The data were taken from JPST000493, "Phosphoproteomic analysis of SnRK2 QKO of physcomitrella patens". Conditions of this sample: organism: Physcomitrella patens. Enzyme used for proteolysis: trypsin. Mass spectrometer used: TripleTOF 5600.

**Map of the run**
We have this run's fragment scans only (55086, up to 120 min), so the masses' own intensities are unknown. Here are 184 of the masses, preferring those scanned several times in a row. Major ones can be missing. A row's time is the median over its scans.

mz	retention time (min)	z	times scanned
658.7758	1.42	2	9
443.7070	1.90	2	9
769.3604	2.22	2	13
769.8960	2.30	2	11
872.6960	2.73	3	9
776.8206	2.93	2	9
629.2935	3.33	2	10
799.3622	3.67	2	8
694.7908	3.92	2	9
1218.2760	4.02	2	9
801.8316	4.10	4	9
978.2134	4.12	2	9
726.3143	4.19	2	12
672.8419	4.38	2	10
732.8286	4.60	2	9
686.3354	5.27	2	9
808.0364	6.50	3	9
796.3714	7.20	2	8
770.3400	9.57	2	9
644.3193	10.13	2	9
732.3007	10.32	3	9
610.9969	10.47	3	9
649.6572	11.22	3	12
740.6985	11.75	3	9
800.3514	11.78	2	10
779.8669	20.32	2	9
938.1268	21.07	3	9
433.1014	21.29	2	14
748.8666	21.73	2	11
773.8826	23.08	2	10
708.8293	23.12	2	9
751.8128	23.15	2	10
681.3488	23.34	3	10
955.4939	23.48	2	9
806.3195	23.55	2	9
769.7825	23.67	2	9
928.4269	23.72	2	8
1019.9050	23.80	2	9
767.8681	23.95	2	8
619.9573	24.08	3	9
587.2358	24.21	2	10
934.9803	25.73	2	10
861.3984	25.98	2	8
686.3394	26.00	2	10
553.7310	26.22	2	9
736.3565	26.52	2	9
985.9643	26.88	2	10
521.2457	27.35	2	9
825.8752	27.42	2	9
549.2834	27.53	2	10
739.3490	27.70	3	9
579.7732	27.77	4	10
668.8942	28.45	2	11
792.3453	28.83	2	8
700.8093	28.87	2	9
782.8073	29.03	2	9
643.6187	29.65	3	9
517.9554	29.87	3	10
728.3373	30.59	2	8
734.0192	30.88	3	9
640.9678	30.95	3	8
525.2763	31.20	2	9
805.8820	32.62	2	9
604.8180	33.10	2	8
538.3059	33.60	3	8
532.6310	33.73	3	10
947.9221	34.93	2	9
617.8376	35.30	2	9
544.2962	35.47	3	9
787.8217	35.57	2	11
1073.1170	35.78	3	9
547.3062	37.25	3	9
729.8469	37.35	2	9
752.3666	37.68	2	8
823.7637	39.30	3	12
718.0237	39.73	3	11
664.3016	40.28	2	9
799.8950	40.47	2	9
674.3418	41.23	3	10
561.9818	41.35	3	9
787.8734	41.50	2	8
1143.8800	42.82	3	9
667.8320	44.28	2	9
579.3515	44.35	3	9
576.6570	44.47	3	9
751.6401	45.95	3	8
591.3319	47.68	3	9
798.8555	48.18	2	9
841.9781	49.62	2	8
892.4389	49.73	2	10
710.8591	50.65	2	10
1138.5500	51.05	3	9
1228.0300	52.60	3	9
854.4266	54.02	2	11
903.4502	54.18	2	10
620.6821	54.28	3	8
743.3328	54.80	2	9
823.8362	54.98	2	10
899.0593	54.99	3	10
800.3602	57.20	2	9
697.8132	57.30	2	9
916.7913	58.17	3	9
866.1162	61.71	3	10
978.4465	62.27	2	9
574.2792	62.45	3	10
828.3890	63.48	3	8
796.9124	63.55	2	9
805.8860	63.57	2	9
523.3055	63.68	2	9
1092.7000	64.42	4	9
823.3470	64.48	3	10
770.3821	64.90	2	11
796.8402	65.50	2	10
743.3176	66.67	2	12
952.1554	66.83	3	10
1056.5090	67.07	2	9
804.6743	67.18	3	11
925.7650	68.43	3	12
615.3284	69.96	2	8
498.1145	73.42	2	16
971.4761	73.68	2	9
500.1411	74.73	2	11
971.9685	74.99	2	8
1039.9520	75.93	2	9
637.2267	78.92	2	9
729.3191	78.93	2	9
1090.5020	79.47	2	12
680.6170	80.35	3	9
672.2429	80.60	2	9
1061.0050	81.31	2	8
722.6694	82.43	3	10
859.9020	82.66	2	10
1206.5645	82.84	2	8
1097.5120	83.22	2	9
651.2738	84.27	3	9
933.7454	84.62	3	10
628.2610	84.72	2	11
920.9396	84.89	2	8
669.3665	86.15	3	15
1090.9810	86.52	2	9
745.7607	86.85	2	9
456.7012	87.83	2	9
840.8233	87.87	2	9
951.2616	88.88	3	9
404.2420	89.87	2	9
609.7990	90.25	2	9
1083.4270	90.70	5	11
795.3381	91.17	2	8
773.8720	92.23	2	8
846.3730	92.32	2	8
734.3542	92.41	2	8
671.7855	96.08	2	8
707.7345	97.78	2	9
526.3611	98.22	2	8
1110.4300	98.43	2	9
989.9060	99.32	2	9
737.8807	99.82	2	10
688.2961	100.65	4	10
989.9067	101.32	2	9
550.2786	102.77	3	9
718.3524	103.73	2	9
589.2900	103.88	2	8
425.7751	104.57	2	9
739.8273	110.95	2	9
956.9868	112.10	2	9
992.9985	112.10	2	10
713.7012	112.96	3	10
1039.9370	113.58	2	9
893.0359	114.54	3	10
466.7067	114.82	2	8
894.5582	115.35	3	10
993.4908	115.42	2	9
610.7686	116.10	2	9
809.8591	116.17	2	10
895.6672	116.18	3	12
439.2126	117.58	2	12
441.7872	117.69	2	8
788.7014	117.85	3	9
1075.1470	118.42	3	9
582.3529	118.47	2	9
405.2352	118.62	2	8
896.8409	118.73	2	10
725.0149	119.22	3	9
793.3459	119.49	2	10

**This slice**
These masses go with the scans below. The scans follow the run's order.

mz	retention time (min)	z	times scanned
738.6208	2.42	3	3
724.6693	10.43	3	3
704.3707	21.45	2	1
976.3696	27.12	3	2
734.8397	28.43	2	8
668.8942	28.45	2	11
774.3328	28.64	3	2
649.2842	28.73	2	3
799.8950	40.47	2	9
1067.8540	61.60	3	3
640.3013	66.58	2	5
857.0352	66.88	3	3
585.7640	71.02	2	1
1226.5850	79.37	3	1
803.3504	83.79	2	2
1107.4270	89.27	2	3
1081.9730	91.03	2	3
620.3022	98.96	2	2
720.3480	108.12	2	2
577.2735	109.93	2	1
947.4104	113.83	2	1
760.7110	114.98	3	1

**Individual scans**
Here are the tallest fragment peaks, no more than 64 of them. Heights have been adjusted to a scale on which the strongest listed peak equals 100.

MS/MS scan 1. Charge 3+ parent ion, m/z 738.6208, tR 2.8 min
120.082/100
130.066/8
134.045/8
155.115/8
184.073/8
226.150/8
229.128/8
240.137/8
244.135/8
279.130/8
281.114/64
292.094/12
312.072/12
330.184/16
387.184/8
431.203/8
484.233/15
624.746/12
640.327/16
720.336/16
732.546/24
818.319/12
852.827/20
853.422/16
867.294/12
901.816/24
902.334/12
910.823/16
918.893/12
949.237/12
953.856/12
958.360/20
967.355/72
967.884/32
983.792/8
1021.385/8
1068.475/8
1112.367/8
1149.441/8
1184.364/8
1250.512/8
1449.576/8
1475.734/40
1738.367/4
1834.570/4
Sequence: KEEPKEES[+79.9663]DDDM[+15.9949]GFSLFD
Conf.: good
Peak identities:
120.082  Imm-F
134.045  y_1+
240.137  b_2-H2O+
281.114  y_2+
387.184  b_3+
484.233  b_4+
818.319  b_14-H3PO4++
867.294  b_14++
901.816  b_15-H2O++
902.334  b_15-NH3++
910.823  b_15++
958.360  b_16-H2O++
967.355  b_16++

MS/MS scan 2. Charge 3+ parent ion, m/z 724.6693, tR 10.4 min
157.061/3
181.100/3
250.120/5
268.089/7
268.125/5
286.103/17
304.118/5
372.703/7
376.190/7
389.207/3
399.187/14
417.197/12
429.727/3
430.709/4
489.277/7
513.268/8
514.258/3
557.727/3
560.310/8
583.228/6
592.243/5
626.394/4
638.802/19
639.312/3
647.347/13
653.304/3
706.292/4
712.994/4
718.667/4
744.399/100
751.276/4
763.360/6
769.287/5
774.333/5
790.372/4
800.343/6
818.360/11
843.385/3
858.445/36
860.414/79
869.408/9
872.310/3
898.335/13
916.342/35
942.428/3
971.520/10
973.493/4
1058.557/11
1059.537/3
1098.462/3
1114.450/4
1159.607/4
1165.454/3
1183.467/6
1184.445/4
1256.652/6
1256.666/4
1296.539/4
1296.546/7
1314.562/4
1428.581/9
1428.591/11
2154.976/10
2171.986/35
Sequence: TRSSS[+79.9663]STEPTSLNPSALSNR
Conf.: speculative
Close rivals: TRSS[+79.9663]SSTEPTSLNPSALSNR - speculative; TRS[+79.9663]SSSTEPTSLNPSALSNR - speculative; TRSSSS[+79.9663]TEPTSLNPSALSNR - speculative
The site of the modification is ambiguous.
Peak identities (first sequence):
372.703  y_7++
376.190  y_3+
429.727  y_8++
489.277  y_4+
513.268  PTSLN internal
557.727  b_10++
560.310  y_5+
592.243  b_11-H2O++
647.347  y_6+
706.292  b_13-NH3++
718.667  precursor-H2O+++
744.399  y_7+
769.287  b_7-H2O+
818.360  b_8-H3PO4+
858.445  y_8+
898.335  b_8-H2O+
916.342  b_8+
942.428  b_18++
971.520  y_9+
1058.557  y_10+
1114.450  b_10+
1159.607  y_11+
1183.467  b_11-H2O+
1184.445  b_11-NH3+
1256.666  y_12+
1296.546  b_12-H2O+
1314.562  b_12+
1428.591  b_13+
2171.986  precursor+

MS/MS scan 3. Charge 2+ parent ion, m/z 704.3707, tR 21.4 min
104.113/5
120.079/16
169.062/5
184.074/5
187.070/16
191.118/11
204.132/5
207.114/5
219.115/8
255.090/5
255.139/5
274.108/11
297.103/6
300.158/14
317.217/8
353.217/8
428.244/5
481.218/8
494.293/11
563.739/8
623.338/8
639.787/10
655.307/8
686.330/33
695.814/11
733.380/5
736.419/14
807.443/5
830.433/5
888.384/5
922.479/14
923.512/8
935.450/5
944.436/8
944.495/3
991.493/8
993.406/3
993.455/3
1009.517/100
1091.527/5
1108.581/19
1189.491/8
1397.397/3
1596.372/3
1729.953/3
Sequence: EGLVSDAIESFIK
Conf.: firm
Peak identities:
120.079  Imm-F
169.062  b_2-H2O+
187.070  b_2+
300.158  b_3+
494.293  y_4+
623.338  y_5+
736.419  y_6+
807.443  y_7+
922.479  y_8+
991.493  y_9-H2O+
1009.517  y_9+
1108.581  y_10+

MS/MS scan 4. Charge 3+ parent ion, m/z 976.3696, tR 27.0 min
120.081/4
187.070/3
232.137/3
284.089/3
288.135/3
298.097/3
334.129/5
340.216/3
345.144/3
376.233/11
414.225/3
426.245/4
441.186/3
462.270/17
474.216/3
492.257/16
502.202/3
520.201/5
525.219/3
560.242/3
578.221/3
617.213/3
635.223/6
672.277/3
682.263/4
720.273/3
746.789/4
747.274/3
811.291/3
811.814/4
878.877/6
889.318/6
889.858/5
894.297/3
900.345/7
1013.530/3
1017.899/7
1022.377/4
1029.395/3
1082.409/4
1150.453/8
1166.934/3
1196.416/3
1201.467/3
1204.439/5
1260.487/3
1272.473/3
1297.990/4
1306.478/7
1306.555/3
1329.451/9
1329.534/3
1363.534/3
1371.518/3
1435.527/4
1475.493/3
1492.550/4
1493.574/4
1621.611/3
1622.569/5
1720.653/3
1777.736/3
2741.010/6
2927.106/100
Sequence: ADFGEDEEEQGVEYGNEEC[+305.0682]PYGR
Conf.: good
Peak identities:
120.081  Imm-F
187.070  b_2+
232.137  y_2+
492.257  y_4+
502.202  b_5-H2O+
520.201  b_5+
617.213  b_6-H2O+
635.223  b_6+
746.789  y_10++
811.291  y_11++
900.345  y_5+
1017.899  y_15++
1022.377  b_9+
1029.395  y_6+
1082.409  y_16++
1204.439  y_18++
1272.473  y_8+
1435.527  b_13+
1475.493  y_10-NH3+
1492.550  y_10+
1621.611  y_11+
1720.653  y_12+
2741.010  y_21+

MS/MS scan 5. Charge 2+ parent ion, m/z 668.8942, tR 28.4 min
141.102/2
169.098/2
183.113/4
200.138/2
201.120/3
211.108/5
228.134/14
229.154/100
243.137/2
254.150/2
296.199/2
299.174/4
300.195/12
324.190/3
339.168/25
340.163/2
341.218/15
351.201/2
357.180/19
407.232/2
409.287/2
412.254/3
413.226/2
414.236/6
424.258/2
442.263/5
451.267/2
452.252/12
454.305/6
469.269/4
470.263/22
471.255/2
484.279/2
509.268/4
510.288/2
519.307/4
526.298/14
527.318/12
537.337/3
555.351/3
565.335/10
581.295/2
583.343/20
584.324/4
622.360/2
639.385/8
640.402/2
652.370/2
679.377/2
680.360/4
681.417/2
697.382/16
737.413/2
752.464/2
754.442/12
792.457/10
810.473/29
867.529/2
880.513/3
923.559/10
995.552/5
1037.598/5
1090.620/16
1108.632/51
Sequence: EVQLINIINAPL
Conf.: firm
Peak identities:
141.102  AP-CO internal
169.098  AP internal
200.138  VQ-CO internal
201.120  a_2+
211.108  b_2-H2O+
228.134  VQ internal
229.154  y_2+
299.174  INA internal
300.195  y_3+
339.168  b_3-H2O+
341.218  VQL internal
357.180  b_3+
412.254  IINA internal
414.236  y_4+
442.263  a_4+
452.252  b_4-H2O+
454.305  VQLI internal
470.263  b_4+
510.288  y_5-NH3+
527.318  y_5+
555.351  a_5+
565.335  b_5-H2O+
583.343  b_5+
640.402  y_6+
679.377  b_6-H2O+
680.360  b_6-NH3+
697.382  b_6+
737.413  y_7-NH3+
754.442  y_7+
792.457  b_7-H2O+
810.473  b_7+
867.529  y_8+
923.559  b_8+
1037.598  b_9+
1090.620  b_10-H2O+
1108.632  b_10+

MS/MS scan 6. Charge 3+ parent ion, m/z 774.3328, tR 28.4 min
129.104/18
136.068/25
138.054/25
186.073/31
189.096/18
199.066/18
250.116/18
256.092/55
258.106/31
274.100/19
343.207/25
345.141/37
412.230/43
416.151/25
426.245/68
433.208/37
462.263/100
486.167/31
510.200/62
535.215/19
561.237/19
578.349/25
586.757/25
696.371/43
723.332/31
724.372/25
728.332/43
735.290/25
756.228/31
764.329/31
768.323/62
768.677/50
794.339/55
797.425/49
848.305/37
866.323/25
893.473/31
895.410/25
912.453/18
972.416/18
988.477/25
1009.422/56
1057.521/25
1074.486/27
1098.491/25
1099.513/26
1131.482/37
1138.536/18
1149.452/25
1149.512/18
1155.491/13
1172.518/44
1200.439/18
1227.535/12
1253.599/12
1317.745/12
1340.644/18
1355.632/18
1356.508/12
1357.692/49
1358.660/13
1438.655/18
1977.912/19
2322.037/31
Sequence: DTGASSSEMPSVYNTANVS[+79.9663]PAR
Conf.: good
Peak identities:
256.092  b_3-H2O+
274.100  b_3+
343.207  y_3+
345.141  b_4+
412.230  y_4-H3PO4+
510.200  y_4+
586.757  y_10++
696.371  y_7-H3PO4+
723.332  y_6+
728.332  y_13++
735.290  b_8+
768.323  precursor-H2O+++
797.425  y_8-H3PO4+
848.305  b_9-H2O+
866.323  b_9+
895.410  y_8+
1131.482  b_12-H2O+
1149.452  b_12+
1155.491  y_10-NH3+
1172.518  y_10+
1357.692  y_13-H3PO4+
1438.655  y_13-NH3+

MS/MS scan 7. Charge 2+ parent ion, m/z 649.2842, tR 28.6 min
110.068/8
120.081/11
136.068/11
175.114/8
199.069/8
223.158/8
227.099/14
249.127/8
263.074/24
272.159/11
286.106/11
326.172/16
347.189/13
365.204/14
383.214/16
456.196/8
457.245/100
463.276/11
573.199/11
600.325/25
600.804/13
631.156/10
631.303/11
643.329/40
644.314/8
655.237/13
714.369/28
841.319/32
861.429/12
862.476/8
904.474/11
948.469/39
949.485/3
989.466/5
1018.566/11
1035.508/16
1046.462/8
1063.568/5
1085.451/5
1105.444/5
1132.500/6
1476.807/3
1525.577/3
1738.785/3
Sequence: M[+15.9949]DSSFAWPANR
Conf.: firm
Peak identities:
120.081  Imm-F
199.069  b_2-CH4SO+
263.074  b_2+
457.245  y_4+
643.329  y_5+
655.237  b_6+
714.369  y_6+
841.319  b_7+
861.429  y_7+
948.469  y_8+
1035.508  y_9+
1105.444  b_10-H2O+
1132.500  y_10-H2O+

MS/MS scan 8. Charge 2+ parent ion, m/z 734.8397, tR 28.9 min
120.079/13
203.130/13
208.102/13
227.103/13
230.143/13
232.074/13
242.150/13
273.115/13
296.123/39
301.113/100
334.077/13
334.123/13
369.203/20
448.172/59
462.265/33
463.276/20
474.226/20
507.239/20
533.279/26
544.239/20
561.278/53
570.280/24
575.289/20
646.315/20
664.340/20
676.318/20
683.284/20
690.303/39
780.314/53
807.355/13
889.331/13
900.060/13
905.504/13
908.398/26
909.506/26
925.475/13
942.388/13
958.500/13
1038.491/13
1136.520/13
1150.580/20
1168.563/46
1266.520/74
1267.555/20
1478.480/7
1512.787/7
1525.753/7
Sequence: DGQFIKPSS[+79.9663]PEIA
Conf.: good
Close rivals: DGQFIKPS[+79.9663]SPEIA - speculative
The site of the modification is ambiguous.
Peak identities (first sequence):
120.079  Imm-F
227.103  PE internal
273.115  a_3+
301.113  b_3+
462.265  y_9-H3PO4++
544.239  b_5-NH3+
561.278  b_5+
690.303  b_12++
780.314  y_7+
908.398  y_8+
1168.563  y_10+
1266.520  b_11+

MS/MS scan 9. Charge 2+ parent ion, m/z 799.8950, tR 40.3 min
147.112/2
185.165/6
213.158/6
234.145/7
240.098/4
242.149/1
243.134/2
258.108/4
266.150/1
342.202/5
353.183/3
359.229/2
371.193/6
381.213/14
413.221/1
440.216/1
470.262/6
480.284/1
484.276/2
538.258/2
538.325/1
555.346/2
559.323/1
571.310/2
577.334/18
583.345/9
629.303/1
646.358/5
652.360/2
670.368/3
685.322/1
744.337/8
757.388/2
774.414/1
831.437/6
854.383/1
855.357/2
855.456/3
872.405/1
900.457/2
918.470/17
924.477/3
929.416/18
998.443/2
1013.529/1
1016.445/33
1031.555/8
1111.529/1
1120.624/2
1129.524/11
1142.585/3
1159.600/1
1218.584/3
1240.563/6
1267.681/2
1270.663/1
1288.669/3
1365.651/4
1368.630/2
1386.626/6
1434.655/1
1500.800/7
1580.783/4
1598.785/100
Sequence: VLEQLSGQS[+79.9663]PVFSK
Conf.: firm
Peak identities:
147.112  y_1+
185.165  a_2+
213.158  b_2+
234.145  y_2+
240.098  EQ-H2O internal
242.149  QL internal
243.134  LE internal
258.108  EQ internal
342.202  b_3+
353.183  LEQ-H2O internal
371.193  LEQ internal
381.213  y_3+
470.262  b_4+
480.284  y_4+
484.276  LEQL internal
559.323  y_5-H2O+
577.334  y_5+
583.345  b_5+
629.303  y_11++
646.358  y_6-H3PO4+
652.360  b_6-H2O+
670.368  b_6+
744.337  y_6+
774.414  y_7-H3PO4+
831.437  y_8-H3PO4+
854.383  y_7-H2O+
855.357  y_7-NH3+
855.456  b_8+
872.405  y_7+
918.470  y_9-H3PO4+
924.477  b_9-H3PO4+
929.416  y_8+
998.443  y_9-H2O+
1016.445  y_9+
1031.555  y_10-H3PO4+
1111.529  y_10-H2O+
1129.524  y_10+
1159.600  y_11-H3PO4+
1218.584  b_11+
1240.563  y_11-NH3+
1267.681  b_12-H3PO4+
1288.669  y_12-H3PO4+
1365.651  b_12+
1368.630  y_12-H2O+
1386.626  y_12+
1434.655  b_13-H2O+
1598.785  precursor+

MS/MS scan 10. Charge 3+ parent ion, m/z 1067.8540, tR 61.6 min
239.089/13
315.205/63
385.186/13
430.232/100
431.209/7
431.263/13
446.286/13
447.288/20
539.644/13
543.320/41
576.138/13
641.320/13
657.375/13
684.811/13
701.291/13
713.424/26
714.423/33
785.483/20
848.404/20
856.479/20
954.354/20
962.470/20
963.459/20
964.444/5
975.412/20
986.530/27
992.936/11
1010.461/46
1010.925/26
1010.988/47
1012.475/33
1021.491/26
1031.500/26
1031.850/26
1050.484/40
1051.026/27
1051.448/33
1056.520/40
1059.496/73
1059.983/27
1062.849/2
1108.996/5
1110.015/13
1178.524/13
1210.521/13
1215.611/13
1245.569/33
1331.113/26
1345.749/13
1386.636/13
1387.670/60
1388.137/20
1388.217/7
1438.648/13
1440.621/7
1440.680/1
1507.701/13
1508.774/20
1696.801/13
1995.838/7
Sequence: VLANENSSFGYNAATGVYEDLMAAGIIDPAK
Conf.: good
Peak identities:
315.205  y_3+
430.232  y_4+
543.320  y_5+
641.320  b_6+
713.424  y_7+
962.470  b_9+
986.530  y_10+
1438.648  b_14+

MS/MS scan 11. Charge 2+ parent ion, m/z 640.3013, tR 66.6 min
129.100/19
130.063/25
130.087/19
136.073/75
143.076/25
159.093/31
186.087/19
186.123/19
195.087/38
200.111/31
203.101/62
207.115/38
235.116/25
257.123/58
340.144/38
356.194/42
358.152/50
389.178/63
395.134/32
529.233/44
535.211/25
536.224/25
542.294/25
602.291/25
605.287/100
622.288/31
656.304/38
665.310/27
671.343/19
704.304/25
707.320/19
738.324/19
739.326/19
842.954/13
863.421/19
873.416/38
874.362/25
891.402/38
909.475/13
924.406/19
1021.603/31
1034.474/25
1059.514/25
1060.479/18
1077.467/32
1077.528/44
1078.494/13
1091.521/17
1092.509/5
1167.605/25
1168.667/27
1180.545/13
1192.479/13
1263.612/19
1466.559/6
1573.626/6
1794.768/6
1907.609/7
Sequence: AANVSVEGYWPS
Conf.: firm
Peak identities:
136.073  Imm-Y
159.093  Imm-W
203.101  y_2+
257.123  b_3+
356.194  b_4+
389.178  y_3+
542.294  b_6+
671.343  b_7+
738.324  y_6+
873.416  b_9-H2O+
924.406  y_8+
1060.479  b_10-NH3+

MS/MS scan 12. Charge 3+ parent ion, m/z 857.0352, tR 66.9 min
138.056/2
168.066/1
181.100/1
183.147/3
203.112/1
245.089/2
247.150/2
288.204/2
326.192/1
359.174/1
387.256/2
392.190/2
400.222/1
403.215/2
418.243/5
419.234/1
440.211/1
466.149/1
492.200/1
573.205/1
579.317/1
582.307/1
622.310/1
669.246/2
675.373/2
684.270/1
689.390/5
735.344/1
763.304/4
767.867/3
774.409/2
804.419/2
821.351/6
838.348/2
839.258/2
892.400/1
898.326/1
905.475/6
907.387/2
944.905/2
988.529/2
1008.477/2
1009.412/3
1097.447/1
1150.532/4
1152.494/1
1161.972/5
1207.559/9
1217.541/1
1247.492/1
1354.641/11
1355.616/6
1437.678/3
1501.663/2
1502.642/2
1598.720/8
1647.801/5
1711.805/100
Sequence: unidentified

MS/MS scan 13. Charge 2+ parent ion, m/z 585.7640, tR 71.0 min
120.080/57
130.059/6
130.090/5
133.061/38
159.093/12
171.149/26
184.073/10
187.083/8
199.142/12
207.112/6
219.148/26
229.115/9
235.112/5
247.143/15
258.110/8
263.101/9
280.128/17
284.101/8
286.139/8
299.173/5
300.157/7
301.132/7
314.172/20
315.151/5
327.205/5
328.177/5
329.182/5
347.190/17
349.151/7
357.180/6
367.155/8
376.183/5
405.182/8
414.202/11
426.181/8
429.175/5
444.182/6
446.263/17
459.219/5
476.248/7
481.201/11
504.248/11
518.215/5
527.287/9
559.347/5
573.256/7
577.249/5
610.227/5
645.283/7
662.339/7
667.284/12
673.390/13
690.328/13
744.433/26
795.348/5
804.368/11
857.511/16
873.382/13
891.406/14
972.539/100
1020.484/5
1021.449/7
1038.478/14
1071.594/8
Sequence: FVEGAWNSFN
Conf.: firm
Peak identities:
120.080  Imm-F
133.061  y_1+
159.093  Imm-W
219.148  a_2+
247.143  b_2+
258.110  EGA internal
263.101  y_2-NH3+
280.128  y_2+
286.139  VEG internal
349.151  y_3-H2O+
367.155  y_3+
376.183  b_3+
476.248  a_5+
481.201  y_4+
504.248  b_5+
577.249  precursor-NH3++
667.284  y_5+
690.328  b_6+
795.348  y_7+
804.368  b_7+
873.382  b_8-H2O+
891.406  b_8+
1021.449  b_9-NH3+
1038.478  b_9+

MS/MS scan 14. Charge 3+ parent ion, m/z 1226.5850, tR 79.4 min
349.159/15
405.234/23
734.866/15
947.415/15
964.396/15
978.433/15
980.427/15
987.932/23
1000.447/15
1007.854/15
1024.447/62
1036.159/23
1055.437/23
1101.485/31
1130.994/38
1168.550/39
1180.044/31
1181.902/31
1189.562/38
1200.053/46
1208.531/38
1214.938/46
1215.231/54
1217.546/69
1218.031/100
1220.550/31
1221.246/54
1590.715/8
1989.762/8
Sequence: unknown

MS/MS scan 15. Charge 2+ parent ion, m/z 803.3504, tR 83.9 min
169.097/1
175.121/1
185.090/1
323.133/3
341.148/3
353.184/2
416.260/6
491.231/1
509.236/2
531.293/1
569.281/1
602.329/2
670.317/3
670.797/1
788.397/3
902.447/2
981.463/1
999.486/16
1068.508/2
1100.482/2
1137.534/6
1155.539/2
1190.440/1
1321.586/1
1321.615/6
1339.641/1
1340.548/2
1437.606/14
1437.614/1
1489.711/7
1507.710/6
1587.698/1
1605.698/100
Sequence: PAPSSS[+79.9663]PNGEADAAVR
Conf.: good
Close rivals: PAPSS[+79.9663]SPNGEADAAVR - speculative
The site of the modification is ambiguous.
Peak identities (first sequence):
169.097  b_2+
175.121  y_1+
353.184  b_4+
416.260  y_4+
509.236  b_6-H3PO4+
531.293  y_5+
602.329  y_6+
670.317  y_14-H3PO4++
788.397  y_8+
902.447  y_9+
981.463  y_10-H2O+
999.486  y_10+
1068.508  y_11-H3PO4+
1155.539  y_12-H3PO4+
1190.440  b_12+
1339.641  y_14-H3PO4+
1340.548  y_13+
1437.606  y_14+
1605.698  precursor+

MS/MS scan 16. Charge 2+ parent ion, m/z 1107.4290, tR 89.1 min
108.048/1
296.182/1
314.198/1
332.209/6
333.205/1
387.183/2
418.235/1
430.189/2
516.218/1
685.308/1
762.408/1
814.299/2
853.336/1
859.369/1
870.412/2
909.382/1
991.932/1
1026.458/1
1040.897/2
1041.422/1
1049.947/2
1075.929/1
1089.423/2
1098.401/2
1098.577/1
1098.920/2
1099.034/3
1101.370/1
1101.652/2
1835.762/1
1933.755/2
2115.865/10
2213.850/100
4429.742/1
Sequence: KEEPKEES[+79.9663]DDDM[+15.9949]GFSLFD
Conf.: fair
Close rivals: KEEPKEESDDDM[+15.9949]GFS[+79.9663]LFD - speculative
The site of the modification is ambiguous.
Peak identities (first sequence):
387.183  b_3+
685.308  y_6+
870.412  b_7+
1040.897  b_17++
1098.401  precursor-H2O++

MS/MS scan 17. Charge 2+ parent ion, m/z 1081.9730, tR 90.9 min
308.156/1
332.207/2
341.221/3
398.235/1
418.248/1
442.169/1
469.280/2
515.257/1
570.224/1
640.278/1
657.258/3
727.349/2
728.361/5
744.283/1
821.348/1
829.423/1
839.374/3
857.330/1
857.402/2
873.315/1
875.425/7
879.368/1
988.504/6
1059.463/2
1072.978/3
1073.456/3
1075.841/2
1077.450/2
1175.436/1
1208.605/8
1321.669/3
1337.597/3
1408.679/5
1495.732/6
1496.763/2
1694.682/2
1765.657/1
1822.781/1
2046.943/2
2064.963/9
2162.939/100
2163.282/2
Sequence: GGSS[+79.9663]GGGQSSLGYLFGSDAGPPK
Conf.: tentative
Close rivals: GGS[+79.9663]SGGGQSSLGYLFGSDAGPPK - tentative
The site of the modification is ambiguous.
Peak identities (first sequence):
341.221  y_3+
398.235  y_4+
442.169  b_7-H3PO4+
469.280  y_5+
570.224  b_8-H3PO4+
657.258  b_9-H3PO4+
728.361  y_8+
744.283  b_10-H3PO4+
857.402  y_9-H2O+
875.425  y_9+
988.504  y_10+
1072.978  precursor-H2O++
1073.456  precursor-NH3++
1077.450  b_13-H3PO4+
1175.436  b_13+
1208.605  y_12+
1321.669  y_13+
1337.597  b_15-H3PO4+
1495.732  y_15+
1694.682  b_18+
2162.939  precursor+

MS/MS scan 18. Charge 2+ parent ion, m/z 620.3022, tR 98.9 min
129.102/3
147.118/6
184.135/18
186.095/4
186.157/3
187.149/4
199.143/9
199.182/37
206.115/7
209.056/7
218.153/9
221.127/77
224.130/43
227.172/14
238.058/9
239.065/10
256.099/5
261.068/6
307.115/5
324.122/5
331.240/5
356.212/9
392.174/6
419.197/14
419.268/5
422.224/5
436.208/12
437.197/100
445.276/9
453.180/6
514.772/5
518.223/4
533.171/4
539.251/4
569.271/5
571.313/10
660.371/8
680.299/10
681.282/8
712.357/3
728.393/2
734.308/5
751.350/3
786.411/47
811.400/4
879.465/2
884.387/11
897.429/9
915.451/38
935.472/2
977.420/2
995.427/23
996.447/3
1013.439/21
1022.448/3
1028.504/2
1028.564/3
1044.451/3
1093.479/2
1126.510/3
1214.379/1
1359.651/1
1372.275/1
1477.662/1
Sequence: LLEGS[+79.9663]SQNLAK
Conf.: good
Close rivals: LLEGSS[+79.9663]QNLAK - speculative
The site of the modification is ambiguous.
Peak identities (first sequence):
129.102  y_1-H2O+
199.182  a_2+
218.153  y_2+
227.172  b_2+
331.240  y_3+
356.212  b_3+
445.276  y_4+
514.772  y_10-H3PO4++
571.313  precursor-H3PO4++
660.371  y_6+
786.411  y_8-H3PO4+
811.400  b_8-H3PO4+
884.387  y_8+
915.451  y_9-H3PO4+
995.427  y_9-H2O+
1013.439  y_9+
1022.448  b_9+
1093.479  b_10+
1126.510  y_10+

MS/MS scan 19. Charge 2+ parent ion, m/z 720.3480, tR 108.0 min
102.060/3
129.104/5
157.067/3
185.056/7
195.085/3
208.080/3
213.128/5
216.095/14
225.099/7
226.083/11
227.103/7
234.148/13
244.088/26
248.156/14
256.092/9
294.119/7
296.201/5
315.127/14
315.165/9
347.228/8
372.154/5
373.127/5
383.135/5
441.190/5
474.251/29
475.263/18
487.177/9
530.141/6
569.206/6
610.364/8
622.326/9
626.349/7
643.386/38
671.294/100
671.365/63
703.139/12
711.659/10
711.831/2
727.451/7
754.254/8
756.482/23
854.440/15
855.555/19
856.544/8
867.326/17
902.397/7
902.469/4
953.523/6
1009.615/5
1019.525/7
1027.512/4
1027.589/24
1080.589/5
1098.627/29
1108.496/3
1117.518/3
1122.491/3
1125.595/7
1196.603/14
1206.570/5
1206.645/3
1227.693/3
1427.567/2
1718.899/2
Sequence: NEAGDVIGT[+79.9663]RISK
Conf.: good
Close rivals: NEAGDVIGTRIS[+79.9663]K - speculative
The site of the modification is ambiguous.
Peak identities (first sequence):
129.104  y_1-H2O+
216.095  a_2+
226.083  b_2-H2O+
234.148  y_2+
244.088  b_2+
315.127  b_3+
347.228  y_3+
372.154  b_4+
487.177  b_5+
643.386  y_6-H3PO4+
671.365  precursor-H3PO4++
711.831  precursor-NH3++
756.482  y_7-H3PO4+
854.440  y_7+
855.555  y_8-H3PO4+
953.523  y_8+
1027.589  y_10-H3PO4+
1098.627  y_11-H3PO4+
1196.603  y_11+
1206.570  b_11+
1227.693  y_12-H3PO4+

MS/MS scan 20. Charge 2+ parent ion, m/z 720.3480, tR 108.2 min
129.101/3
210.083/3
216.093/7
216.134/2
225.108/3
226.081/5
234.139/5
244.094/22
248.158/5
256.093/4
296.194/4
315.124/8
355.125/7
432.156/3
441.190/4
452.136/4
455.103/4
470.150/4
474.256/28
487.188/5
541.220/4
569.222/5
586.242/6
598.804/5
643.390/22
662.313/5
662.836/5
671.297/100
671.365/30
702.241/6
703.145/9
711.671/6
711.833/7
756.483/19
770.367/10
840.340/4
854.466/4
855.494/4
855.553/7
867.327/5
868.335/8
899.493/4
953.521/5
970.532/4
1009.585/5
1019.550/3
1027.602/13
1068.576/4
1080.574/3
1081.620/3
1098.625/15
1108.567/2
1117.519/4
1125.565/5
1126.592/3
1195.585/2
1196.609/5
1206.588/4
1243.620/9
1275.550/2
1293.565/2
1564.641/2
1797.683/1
The same precursor as scan 19 and at about the same time. A modification may sit on another residue here, which would move the fragments between the two sites. Shared peaks include that scan's b_2+, b_3+, y_8+ and y_11+.
Sequence: NEAGDVIGTRIS[+79.9663]K
Conf.: fair
Close rivals: NEAGDVIGT[+79.9663]RISK - speculative
The site of the modification is ambiguous.
Peak identities (first sequence):
129.101  y_1-H2O+
216.134  y_2-H3PO4+
226.081  b_2-H2O+
244.094  b_2+
315.124  b_3+
355.125  b_4-NH3+
470.150  b_5-NH3+
569.222  b_6-NH3+
586.242  b_6+
598.804  y_11++
643.390  y_6-H3PO4+
671.365  precursor-H3PO4++
711.833  precursor-NH3++
756.483  y_7-H3PO4+
854.466  y_7+
855.553  y_8-H3PO4+
953.521  y_8+
1027.602  y_10-H3PO4+
1098.625  y_11-H3PO4+
1108.567  b_11-H2O+
1125.565  y_10+
1126.592  b_11+
1195.585  b_12-H3PO4+
1196.609  y_11+
1275.550  b_12-H2O+
1293.565  b_12+

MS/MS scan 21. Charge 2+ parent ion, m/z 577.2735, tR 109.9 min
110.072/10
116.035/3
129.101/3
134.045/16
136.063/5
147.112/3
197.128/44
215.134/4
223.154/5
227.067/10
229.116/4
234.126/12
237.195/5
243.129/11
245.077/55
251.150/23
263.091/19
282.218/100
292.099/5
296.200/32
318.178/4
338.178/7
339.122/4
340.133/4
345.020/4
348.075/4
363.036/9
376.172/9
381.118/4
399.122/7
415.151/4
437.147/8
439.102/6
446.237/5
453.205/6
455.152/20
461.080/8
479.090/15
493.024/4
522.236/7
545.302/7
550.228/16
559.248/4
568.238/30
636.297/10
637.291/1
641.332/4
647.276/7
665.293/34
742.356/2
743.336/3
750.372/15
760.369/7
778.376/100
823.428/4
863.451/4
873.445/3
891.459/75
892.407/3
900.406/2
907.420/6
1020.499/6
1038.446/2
Sequence: LHSDDPIIED
Conf.: firm
Peak identities:
110.072  Imm-H
116.035  y_1-H2O+
134.045  y_1+
223.154  a_2+
245.077  y_2-H2O+
251.150  b_2+
263.091  y_2+
338.178  b_3+
376.172  y_3+
446.237  b_8++
453.205  b_4+
455.152  HSDD internal
550.228  b_5-H2O+
568.238  b_5+
637.291  a_6+
647.276  b_6-H2O+
665.293  b_6+
760.369  b_7-H2O+
778.376  b_7+
873.445  b_8-H2O+
891.459  b_8+
1020.499  b_9+

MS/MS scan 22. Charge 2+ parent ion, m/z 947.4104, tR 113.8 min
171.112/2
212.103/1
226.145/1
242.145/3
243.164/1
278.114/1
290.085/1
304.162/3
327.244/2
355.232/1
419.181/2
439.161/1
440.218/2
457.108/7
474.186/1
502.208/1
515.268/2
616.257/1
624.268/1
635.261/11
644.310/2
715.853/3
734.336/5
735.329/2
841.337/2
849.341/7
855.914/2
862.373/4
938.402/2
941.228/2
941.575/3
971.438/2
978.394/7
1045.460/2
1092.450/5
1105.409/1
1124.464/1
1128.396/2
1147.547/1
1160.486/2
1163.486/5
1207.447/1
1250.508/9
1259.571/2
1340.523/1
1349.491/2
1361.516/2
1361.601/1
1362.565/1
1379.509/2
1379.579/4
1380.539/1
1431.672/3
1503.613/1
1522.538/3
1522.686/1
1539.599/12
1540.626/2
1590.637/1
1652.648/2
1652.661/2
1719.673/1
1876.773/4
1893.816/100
Sequence: VAALC[+57.0215]ESANEDVSEDER
Conf.: firm
Peak identities:
171.112  b_2+
242.145  b_3+
304.162  y_2+
355.232  b_4+
419.181  y_3+
515.268  b_5+
635.261  y_5+
644.310  b_6+
734.336  y_6+
862.373  y_15++
938.402  precursor-H2O++
978.394  y_8+
1045.460  b_10+
1092.450  y_9+
1160.486  b_11+
1163.486  y_10+
1250.508  y_11+
1259.571  b_12+
1379.579  y_12+
1522.538  y_13-NH3+
1539.599  y_13+
1590.637  b_15+
1652.661  y_14+
1719.673  b_16+
1893.816  precursor+

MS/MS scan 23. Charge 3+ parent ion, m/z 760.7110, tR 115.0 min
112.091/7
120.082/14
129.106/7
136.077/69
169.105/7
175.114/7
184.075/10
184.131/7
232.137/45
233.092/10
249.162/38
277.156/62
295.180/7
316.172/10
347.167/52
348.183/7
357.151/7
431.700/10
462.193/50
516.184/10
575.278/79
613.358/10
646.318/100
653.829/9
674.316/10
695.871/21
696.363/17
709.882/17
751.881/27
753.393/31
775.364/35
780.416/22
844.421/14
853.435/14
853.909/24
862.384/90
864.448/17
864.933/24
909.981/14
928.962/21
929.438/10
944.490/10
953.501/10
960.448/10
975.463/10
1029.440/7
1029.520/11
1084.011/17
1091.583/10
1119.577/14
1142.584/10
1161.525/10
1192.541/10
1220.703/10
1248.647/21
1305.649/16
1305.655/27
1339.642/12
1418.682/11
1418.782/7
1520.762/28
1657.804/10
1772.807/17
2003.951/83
Sequence: LYFEARPLEEGLSEAIDDGR
Conf.: firm
Peak identities:
120.082  Imm-F
136.077  Imm-Y
232.137  y_2+
249.162  a_2+
277.156  b_2+
347.167  y_3+
431.700  y_8++
462.193  y_4+
575.278  y_5+
646.318  y_6+
709.882  b_12++
753.393  b_13++
775.364  y_7+
780.416  b_6+
844.421  b_15-H2O++
853.435  b_15++
862.384  y_8+
864.448  y_16++
909.981  b_16++
928.962  y_17++
975.463  y_9+
1084.011  y_19++
1119.577  b_9+
1161.525  y_11+
1248.647  b_10+
1305.649  b_11+
2003.951  y_18+

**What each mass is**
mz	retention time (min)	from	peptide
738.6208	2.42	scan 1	KEEPKEES[+79.9663]DDDM[+15.9949]GFSLFD
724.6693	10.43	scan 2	TRSSS[+79.9663]STEPTSLNPSALSNR (site uncertain)
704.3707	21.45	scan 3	EGLVSDAIESFIK
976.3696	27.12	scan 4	ADFGEDEEEQGVEYGNEEC[+305.0682]PYGR
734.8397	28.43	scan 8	DGQFIKPSS[+79.9663]PEIA (site uncertain)
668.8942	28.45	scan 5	EVQLINIINAPL
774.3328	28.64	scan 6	DTGASSSEMPSVYNTANVS[+79.9663]PAR
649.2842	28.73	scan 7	M[+15.9949]DSSFAWPANR
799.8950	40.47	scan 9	VLEQLSGQS[+79.9663]PVFSK
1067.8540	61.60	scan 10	VLANENSSFGYNAATGVYEDLMAAGIIDPAK
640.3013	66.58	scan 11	AANVSVEGYWPS
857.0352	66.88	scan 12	not assigned
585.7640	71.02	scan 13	FVEGAWNSFN
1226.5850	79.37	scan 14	not assigned
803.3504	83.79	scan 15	PAPSSS[+79.9663]PNGEADAAVR (site uncertain)
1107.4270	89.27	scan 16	KEEPKEES[+79.9663]DDDM[+15.9949]GFSLFD (site uncertain)
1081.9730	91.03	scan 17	GGSS[+79.9663]GGGQSSLGYLFGSDAGPPK (site uncertain)
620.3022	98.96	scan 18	LLEGS[+79.9663]SQNLAK (site uncertain)
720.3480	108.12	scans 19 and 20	NEAGDVIGT[+79.9663]RISK (site uncertain)
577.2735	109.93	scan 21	LHSDDPIIED
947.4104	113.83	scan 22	VAALC[+57.0215]ESANEDVSEDER
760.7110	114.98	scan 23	LYFEARPLEEGLSEAIDDGR